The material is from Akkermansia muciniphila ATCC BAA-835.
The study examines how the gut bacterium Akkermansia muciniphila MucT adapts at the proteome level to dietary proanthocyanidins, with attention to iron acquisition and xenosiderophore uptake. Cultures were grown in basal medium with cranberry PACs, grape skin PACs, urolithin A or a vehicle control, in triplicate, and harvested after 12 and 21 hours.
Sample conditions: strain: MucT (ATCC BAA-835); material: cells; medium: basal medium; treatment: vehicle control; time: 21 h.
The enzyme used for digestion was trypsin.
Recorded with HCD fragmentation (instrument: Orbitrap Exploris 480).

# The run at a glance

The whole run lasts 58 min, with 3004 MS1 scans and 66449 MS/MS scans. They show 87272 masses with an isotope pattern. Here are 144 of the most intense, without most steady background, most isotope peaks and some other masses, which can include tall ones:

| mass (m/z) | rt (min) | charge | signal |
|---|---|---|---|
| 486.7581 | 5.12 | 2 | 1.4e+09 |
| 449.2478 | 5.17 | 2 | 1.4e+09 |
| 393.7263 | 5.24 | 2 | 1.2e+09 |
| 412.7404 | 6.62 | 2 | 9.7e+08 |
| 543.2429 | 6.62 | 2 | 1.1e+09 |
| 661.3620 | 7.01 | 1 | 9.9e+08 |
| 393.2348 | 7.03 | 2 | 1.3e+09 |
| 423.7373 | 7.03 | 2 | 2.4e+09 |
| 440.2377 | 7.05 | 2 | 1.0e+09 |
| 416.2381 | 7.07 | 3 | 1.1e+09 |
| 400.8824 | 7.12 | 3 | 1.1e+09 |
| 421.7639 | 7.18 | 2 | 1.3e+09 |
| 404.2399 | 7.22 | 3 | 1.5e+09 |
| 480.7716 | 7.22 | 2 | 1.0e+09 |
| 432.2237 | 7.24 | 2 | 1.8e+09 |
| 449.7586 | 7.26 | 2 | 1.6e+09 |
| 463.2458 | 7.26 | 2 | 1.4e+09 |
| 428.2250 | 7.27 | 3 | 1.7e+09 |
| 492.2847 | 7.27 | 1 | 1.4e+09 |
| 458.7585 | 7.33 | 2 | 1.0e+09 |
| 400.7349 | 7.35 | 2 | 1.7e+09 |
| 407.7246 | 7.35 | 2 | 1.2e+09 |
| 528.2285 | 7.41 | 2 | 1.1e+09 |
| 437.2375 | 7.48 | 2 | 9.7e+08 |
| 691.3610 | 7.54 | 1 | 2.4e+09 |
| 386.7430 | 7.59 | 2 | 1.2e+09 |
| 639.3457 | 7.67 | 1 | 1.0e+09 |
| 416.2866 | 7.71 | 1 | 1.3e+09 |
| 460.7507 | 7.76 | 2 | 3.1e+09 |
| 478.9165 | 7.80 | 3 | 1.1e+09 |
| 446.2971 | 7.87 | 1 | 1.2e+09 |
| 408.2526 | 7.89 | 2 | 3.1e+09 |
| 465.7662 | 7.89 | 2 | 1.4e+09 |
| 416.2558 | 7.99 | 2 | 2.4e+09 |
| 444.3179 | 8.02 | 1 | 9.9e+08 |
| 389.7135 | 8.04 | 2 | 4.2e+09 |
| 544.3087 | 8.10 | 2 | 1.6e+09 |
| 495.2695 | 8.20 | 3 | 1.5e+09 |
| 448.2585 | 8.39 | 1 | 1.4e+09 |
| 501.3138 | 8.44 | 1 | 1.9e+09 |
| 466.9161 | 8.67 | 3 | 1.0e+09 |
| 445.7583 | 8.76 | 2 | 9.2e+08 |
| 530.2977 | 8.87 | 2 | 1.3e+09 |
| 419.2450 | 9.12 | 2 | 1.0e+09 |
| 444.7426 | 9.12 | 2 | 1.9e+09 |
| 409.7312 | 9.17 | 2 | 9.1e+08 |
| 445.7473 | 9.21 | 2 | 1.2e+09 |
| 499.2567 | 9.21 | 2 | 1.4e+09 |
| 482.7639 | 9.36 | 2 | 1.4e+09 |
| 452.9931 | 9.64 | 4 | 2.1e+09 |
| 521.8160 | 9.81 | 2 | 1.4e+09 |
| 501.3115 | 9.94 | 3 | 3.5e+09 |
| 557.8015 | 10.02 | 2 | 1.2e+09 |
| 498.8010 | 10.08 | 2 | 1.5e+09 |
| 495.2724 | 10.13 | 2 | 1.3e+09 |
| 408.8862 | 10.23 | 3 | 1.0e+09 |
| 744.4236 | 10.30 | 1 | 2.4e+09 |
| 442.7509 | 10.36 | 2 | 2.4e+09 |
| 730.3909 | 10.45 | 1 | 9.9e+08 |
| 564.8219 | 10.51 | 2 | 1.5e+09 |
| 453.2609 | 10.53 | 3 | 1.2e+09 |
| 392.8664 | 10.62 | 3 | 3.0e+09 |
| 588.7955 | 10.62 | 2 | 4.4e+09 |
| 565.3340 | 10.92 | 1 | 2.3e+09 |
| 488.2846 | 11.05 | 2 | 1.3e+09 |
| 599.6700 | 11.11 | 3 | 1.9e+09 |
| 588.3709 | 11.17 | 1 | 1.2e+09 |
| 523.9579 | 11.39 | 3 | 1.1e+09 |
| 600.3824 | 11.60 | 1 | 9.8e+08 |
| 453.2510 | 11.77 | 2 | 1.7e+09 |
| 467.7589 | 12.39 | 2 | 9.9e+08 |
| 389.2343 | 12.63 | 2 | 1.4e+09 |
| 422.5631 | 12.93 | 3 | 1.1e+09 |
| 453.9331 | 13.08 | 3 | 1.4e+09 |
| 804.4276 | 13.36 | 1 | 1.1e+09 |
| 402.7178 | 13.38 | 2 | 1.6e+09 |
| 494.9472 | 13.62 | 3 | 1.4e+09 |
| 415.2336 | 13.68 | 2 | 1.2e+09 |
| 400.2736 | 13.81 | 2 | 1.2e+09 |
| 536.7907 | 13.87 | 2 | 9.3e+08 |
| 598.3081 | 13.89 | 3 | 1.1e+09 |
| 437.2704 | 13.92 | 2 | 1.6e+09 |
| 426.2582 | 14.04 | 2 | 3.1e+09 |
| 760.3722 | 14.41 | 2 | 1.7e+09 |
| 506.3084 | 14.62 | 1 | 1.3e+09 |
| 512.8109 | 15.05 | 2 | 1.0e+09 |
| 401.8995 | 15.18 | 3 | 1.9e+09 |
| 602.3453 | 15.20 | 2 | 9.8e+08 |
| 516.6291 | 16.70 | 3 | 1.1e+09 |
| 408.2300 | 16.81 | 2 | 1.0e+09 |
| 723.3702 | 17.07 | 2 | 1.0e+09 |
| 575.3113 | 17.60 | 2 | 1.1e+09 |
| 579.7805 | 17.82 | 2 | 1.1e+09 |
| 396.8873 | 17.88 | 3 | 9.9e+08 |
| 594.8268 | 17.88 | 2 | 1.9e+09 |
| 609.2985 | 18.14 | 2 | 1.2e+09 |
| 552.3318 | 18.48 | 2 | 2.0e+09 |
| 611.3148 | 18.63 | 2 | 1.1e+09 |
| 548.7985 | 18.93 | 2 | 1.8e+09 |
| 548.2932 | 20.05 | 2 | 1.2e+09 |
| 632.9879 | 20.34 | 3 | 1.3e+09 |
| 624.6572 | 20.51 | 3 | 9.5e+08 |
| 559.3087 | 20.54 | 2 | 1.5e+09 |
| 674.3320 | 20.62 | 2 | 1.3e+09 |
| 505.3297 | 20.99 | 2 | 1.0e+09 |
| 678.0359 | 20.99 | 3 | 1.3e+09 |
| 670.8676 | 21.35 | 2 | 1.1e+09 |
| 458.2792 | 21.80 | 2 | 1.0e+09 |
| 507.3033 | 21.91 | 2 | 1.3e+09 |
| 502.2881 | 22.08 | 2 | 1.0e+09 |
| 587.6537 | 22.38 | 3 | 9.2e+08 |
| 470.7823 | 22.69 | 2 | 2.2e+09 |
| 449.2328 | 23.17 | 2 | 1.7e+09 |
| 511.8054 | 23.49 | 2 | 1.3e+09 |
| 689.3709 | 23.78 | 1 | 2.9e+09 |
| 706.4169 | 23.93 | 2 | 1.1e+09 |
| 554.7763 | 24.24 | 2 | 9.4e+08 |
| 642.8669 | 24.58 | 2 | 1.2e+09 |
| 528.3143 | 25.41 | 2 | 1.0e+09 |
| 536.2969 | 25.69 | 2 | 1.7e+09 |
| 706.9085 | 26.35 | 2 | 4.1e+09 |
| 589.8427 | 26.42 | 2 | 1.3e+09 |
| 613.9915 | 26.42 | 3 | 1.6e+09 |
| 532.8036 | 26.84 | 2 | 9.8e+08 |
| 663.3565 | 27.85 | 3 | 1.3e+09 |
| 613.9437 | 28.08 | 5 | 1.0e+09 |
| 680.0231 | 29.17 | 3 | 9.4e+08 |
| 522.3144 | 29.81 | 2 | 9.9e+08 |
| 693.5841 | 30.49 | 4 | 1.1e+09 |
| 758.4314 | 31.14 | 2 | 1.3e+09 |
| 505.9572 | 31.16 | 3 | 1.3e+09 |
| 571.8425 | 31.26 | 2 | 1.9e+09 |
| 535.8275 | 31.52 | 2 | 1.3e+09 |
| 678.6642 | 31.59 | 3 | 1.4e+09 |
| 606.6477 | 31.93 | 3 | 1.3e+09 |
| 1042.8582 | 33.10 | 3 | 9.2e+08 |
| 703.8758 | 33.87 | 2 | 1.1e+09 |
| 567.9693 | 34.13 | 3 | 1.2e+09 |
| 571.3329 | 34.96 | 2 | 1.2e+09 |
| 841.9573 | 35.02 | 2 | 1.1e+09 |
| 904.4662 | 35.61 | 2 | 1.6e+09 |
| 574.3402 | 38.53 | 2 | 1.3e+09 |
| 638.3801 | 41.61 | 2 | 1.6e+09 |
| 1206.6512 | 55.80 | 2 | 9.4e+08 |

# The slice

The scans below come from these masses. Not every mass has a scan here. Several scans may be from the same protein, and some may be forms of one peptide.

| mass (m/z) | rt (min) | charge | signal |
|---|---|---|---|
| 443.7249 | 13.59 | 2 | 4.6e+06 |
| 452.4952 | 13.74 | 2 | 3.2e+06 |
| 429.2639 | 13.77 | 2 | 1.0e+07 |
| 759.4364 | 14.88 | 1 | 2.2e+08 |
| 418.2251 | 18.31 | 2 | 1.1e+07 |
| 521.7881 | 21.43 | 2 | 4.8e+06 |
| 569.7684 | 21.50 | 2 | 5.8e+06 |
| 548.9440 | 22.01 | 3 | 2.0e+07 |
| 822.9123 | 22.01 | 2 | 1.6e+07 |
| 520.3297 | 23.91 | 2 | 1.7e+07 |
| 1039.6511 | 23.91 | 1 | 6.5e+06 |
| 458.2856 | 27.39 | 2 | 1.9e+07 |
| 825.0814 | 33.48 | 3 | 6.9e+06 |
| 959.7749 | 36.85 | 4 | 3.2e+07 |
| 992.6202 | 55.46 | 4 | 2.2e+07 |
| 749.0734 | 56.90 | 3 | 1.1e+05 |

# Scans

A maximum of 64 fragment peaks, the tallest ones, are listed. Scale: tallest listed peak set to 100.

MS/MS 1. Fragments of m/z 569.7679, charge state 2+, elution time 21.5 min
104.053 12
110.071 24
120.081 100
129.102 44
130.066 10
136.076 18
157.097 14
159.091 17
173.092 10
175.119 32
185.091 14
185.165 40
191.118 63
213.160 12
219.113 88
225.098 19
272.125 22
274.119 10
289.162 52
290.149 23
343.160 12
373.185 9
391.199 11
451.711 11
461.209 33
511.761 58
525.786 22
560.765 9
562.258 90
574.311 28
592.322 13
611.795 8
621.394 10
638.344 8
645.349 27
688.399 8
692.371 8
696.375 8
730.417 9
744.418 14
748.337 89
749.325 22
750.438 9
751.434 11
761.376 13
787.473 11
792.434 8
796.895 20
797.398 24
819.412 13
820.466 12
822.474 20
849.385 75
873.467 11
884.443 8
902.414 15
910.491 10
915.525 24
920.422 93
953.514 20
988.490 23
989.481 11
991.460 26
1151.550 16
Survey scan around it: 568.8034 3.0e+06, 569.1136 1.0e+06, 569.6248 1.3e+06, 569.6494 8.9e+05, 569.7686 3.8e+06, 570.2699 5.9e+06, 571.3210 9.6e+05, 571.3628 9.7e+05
ID: FAATWTGDNR
Confidence: near certain, 99%
Peak identities:
120.08,imm(F)
159.09,imm(W)
173.09,int AT
175.12,y1
191.12,a2
219.11,b2
289.16,y2
290.15,b3
373.19,b4-H2O
391.20,b4
451.71,y8-H2O++
461.21,y4
560.77,prec-H2O++
562.26,y5
748.34,y6
849.39,y7
902.41,y8-H2O
920.42,y8
991.46,y9

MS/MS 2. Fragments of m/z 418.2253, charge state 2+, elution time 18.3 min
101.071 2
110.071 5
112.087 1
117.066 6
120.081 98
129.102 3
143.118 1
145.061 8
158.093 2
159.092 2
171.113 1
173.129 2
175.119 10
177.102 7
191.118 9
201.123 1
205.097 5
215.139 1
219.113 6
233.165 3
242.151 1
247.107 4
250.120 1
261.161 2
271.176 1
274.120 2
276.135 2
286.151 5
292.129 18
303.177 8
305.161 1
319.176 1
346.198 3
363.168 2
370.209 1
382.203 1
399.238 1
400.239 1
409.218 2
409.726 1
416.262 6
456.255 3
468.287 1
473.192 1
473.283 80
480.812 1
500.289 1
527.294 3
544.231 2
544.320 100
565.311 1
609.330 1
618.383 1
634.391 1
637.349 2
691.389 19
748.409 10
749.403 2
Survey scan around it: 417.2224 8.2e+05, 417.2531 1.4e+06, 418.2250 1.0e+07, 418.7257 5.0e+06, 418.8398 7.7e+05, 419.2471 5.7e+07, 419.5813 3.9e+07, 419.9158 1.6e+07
ID: SGFAGLQR
Confidence: near certain, 99%
Peak identities:
101.07,imm(Q)
112.09,imm(R-NH3)
117.07,a2
120.08,imm(F)
143.12,int GL-CO
145.06,b2
158.09,y1-NH3
171.11,int GL
175.12,y1
177.10,int GF-CO
191.12,int FA-CO
205.10,int GF
219.11,int FA
242.15,int LQ
274.12,b3-H2O
276.14,int GFA
286.15,y2-NH3
292.13,b3
303.18,y2
346.20,y6++
363.17,b4
370.21,int AGLQ
399.24,y3-NH3
409.22,prec-H2O++
416.26,y3
456.26,y4-NH3
473.28,y4
527.29,y5-NH3
544.32,y5
691.39,y6
748.41,y7

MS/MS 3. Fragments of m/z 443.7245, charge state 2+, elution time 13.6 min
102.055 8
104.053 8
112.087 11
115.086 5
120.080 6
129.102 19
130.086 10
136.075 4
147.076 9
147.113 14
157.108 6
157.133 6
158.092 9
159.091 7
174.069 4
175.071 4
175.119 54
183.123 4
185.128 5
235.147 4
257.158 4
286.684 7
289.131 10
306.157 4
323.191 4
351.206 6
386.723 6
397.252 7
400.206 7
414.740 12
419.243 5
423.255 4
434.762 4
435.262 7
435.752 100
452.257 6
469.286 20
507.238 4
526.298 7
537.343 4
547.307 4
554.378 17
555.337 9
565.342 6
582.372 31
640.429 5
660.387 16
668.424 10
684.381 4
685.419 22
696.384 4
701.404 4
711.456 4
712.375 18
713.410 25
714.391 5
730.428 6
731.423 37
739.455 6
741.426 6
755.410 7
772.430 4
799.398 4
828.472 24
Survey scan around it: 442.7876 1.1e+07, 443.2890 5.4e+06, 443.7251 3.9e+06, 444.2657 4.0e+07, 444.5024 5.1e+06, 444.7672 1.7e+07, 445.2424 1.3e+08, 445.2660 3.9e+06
ID: SSWEHLK
Confidence: very likely, 90%
Peak identities:
102.06,imm(E)
129.10,y1-H2O
130.09,y1-NH3
147.08,a2
147.11,y1
159.09,imm(W)
175.07,b2
397.25,y3
400.21,y6++
526.30,y4
712.38,y5
799.40,y6
Looks chimeric with: RALQIMR, 2+, precursor 444.27. Ions: y1 175.12, y2 306.16, y3 419.24, b4 469.29, b5 582.37, y5 660.39, b6 713.41, y6 731.42

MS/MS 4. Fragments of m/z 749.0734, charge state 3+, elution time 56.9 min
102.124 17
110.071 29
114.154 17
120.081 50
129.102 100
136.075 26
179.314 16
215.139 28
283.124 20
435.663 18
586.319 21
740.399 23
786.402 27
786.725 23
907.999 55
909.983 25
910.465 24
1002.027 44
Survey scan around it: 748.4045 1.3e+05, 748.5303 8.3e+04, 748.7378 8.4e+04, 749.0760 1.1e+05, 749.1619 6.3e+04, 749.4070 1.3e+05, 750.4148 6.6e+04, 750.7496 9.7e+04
ID: unknown

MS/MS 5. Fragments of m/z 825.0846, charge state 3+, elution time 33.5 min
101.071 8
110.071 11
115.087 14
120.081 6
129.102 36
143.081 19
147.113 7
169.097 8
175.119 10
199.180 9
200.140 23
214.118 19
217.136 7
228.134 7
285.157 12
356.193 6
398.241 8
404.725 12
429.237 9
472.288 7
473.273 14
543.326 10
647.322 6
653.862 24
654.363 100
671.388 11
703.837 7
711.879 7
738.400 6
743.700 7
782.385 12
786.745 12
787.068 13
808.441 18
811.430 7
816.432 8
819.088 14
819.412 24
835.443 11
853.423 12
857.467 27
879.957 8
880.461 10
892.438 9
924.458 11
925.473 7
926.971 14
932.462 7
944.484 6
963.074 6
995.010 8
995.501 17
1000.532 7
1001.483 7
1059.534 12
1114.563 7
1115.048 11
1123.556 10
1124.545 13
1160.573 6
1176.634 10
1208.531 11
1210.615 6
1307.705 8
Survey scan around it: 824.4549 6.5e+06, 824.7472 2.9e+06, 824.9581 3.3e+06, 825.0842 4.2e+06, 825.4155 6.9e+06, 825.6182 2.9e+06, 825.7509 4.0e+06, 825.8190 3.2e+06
ID: NLQETEHFFGLGDKPC(pam)ALNLR
Confidence: long shot, 35%
Peak identities:
101.07,imm(Q)
110.07,imm(H)
120.08,imm(F)
175.12,y1
200.14,a2
228.13,b2
356.19,b3
429.24,y7++
787.07,y20+++
811.43,y14++
819.41,prec-NH3+++
857.47,y7
879.96,y15++
880.46,y15++ iso1
944.48,y16++
995.01,y17++
1059.53,y18++
1115.05,y19-NH3++
1123.56,y19++

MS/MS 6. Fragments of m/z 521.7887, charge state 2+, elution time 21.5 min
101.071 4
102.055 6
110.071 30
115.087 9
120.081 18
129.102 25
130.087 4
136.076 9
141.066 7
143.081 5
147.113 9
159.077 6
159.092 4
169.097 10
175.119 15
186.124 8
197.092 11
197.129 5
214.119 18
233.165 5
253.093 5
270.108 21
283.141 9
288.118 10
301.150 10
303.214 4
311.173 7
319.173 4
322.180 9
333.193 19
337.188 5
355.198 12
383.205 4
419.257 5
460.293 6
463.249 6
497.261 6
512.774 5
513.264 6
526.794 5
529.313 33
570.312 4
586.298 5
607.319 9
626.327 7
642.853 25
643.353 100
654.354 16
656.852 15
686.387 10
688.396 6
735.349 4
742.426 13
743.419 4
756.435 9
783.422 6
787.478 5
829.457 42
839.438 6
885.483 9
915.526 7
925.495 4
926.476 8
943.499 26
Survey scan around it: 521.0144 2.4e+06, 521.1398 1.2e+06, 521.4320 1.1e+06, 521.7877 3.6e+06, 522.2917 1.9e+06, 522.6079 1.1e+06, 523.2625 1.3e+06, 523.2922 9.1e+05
ID: VNSVNPVWK
Confidence: near certain, 99%
Peak identities:
129.10,y1-H2O
130.09,y1-NH3
147.11,y1
159.09,imm(W)
186.12,a2
197.09,b2-NH3
197.13,int PV
214.12,b2
283.14,b3-H2O
301.15,b3
311.17,int VNP
322.18,y5++
333.19,y2
383.21,int PVW
463.25,y8-H2O++
529.31,y4
626.33,y5-NH3
643.35,y5
742.43,y6
829.46,y7
925.50,y8-H2O
926.48,y8-NH3
943.50,y8

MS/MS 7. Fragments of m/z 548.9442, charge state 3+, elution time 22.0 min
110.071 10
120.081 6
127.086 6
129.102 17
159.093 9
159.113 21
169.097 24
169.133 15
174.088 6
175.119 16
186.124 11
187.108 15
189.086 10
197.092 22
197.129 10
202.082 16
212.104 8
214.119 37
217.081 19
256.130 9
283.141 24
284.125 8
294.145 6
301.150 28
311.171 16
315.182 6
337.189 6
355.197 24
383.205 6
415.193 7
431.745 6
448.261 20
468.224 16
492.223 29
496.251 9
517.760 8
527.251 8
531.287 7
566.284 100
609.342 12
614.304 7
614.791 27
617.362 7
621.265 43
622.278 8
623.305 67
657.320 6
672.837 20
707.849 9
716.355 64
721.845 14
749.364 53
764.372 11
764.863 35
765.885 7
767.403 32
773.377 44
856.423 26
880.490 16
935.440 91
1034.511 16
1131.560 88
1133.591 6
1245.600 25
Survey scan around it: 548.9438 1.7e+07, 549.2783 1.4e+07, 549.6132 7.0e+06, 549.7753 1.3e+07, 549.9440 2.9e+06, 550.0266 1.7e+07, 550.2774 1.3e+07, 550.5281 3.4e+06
Compared with scan 6, this peptide measures about 602.25 Da heavier. Recurring here: scan 6's b2 and b3. Shifted by that mass, divided by the ion's charge: that scan's y1 to 749.36 (y6 here), y2 to 935.44 (y7 here), y4 to 1131.56 (y9 here), y5 to 1245.60 (y10 here), y5++ to 623.31 (y10++ here).
ID: VNSVNPVWKEGMER
Confidence: near certain, 99%
Peak identities:
159.09,imm(W)
159.11,int SV-CO
169.10,int SV-H2O
169.13,int PV-CO
174.09,int NS-CO
175.12,y1
186.12,a2
187.11,int SV
197.09,b2-NH3
197.13,int PV
202.08,int NS
212.10,int NP
214.12,b2
283.14,b3-H2O
284.13,b3-NH3
301.15,b3
311.17,int VNP
315.18,int WK
383.21,int PVW
415.19,int NSVN
468.22,y7++
492.22,y4
496.25,b5-H2O
517.76,y8++
566.28,y9++
614.30,y10-H2O++
614.79,y10-NH3++
621.27,y5
623.31,y10++
672.84,y11++
716.36,y12++
749.36,y6
764.37,y13-H2O++
764.86,y13-NH3++
773.38,y13++
935.44,y7
1034.51,y8
1131.56,y9
1245.60,y10

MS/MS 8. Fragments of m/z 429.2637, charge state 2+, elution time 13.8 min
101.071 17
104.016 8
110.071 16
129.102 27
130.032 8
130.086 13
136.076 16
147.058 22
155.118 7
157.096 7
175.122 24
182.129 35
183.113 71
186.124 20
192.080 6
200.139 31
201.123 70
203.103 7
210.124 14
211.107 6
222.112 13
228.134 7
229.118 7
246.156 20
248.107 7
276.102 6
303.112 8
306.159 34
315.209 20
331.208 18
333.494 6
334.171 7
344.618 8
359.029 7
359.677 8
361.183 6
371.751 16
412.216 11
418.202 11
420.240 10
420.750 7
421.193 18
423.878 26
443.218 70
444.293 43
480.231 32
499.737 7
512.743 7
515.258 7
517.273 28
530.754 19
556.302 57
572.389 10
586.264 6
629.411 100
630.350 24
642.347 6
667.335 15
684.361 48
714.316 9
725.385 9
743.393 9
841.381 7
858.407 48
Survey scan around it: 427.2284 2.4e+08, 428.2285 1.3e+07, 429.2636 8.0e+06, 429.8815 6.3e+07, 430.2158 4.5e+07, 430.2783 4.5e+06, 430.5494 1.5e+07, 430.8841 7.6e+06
ID: DIGKIGVR
Confidence: near certain, 99%
Peak identities:
175.12,y1
201.12,a2
211.11,b2-H2O
229.12,b2
315.21,y6++
331.21,y3
371.75,y7++
420.75,prec-NH3++
444.29,y4
572.39,y5
629.41,y6

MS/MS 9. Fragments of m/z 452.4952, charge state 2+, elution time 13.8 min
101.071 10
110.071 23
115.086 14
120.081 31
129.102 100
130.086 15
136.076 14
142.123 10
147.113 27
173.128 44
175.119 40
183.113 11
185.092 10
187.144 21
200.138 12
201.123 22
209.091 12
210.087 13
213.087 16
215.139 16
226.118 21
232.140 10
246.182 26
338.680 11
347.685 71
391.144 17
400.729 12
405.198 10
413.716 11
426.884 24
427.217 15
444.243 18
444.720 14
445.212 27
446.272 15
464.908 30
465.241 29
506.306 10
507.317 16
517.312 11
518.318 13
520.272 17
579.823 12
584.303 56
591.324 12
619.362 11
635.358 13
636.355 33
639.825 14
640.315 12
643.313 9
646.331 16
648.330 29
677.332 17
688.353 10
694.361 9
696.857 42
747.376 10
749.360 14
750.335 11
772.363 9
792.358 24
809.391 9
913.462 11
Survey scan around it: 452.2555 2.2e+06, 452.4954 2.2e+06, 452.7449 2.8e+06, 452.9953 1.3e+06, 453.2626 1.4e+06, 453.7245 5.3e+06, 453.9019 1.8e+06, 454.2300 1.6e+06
ID: none found

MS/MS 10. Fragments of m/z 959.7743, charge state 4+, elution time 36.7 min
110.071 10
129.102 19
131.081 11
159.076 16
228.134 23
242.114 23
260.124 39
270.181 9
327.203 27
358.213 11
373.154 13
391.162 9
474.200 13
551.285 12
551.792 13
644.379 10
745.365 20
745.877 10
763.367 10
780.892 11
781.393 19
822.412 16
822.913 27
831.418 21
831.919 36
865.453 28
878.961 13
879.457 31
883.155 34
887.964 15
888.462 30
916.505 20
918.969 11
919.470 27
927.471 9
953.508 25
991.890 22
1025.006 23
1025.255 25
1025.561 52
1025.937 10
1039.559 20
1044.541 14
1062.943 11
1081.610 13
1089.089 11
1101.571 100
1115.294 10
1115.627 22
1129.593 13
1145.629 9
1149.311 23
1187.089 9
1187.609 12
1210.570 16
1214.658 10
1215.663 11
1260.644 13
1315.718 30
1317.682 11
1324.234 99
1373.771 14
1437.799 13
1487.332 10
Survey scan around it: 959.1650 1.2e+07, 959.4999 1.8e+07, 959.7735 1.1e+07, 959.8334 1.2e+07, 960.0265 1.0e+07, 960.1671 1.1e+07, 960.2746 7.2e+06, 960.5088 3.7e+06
ID: no confident match
A peptide near this m/z would explain some peaks: SATMTTGLVVQVPLFIKPGEKISVKTEDGSYLGRVN, 4+, precursor 959.53. Ions: b2 159.08, b3 260.12, b4 391.16, b8 763.37, y8 865.45, y11 1210.57

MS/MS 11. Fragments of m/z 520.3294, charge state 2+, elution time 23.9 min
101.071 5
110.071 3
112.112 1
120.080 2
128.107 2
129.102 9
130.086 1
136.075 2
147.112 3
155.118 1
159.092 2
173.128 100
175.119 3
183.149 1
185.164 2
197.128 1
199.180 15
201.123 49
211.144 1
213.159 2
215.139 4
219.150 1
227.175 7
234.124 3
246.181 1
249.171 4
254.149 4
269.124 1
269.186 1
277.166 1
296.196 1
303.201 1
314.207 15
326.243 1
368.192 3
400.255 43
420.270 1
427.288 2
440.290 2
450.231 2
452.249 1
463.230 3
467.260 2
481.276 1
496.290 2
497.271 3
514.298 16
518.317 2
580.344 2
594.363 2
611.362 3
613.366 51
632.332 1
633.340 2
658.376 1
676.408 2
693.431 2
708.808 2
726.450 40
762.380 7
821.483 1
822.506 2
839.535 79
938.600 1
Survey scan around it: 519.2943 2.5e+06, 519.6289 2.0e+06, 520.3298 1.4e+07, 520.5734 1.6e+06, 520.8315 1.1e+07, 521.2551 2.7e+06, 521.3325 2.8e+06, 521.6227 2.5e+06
ID: TVLIVNPGVK
Confidence: near certain, 99%
Peak identities:
129.10,y1-H2O
130.09,y1-NH3
147.11,y1
173.13,a2
185.16,int VL-CO
199.18,int LI-CO
201.12,b2
213.16,int VL
227.18,int LI
246.18,y2
254.15,int PGV
269.12,int NPG
296.20,b3-H2O
303.20,y3
314.21,b3
326.24,int VLI
368.19,int VNPG
400.26,y4
420.27,y8++
427.29,b4
497.27,y5-NH3
514.30,y5
613.37,y6
726.45,y7
822.51,y8-NH3
839.54,y8
938.60,y9

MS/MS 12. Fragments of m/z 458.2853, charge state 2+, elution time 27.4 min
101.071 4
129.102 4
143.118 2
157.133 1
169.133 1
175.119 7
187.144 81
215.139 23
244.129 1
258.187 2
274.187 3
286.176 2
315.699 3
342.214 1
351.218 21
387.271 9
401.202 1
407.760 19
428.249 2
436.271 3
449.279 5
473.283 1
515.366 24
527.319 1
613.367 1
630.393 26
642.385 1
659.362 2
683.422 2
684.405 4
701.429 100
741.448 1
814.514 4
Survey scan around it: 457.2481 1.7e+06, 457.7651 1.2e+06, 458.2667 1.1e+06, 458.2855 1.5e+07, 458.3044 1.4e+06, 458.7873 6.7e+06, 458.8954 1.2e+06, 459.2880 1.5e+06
ID: ITALLATGR
Confidence: long shot, 30%
Peak identities:
175.12,y1
187.14,a2
215.14,b2
286.18,b3
315.70,y6++
342.21,y7-H2O++
351.22,y7++
449.28,prec-H2O++
613.37,y6-NH3
630.39,y6
683.42,y7-H2O
684.41,y7-NH3
701.43,y7
741.45,b8

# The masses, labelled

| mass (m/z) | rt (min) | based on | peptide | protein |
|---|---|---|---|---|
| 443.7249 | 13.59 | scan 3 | SSWEHLK | Alpha-glucosidase (B2UN73) |
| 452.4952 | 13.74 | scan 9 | no label | - |
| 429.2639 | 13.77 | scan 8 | DIGKIGVR | Alpha-glucosidase (B2UN73) |
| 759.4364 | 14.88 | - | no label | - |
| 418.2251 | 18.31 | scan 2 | SGFAGLQR | Alpha-glucosidase (B2UN73) |
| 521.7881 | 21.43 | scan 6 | VNSVNPVWK | Alpha-glucosidase (B2UN73) |
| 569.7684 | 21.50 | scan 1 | FAATWTGDNR | Alpha-glucosidase (B2UN73) |
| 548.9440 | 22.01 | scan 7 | VNSVNPVWKEGMER | Alpha-glucosidase (B2UN73) |
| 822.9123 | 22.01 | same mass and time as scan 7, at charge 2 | VNSVNPVWKEGMER | Alpha-glucosidase (B2UN73) |
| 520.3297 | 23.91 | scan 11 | TVLIVNPGVK | Alpha-glucosidase (B2UN73) |
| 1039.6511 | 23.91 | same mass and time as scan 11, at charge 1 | TVLIVNPGVK | Alpha-glucosidase (B2UN73) |
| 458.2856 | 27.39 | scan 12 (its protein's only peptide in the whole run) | ITALLATGR (only a guess) | Glycosyl transferase family 1 domain-containing protein (A0A2N8HDJ1), if the peptide is right (rests on one peptide) |
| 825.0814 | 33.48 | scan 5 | NLQETEHFFGLGDKPC(pam)ALNLR (only a guess) | Alpha-glucosidase (B2UN73), if the peptide is right |
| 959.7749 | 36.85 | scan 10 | no label | - |
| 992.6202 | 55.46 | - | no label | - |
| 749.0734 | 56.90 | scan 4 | no label | - |

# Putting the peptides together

- Scans 1, 2, 3, 6, 7, 8 and 11: 7 peptides of Alpha-glucosidase (Amuc_1870, B2UN73). These scans cover residues 325-348, 390-397 and 463-487 of its 798 residues. Scan 5 may belong here too.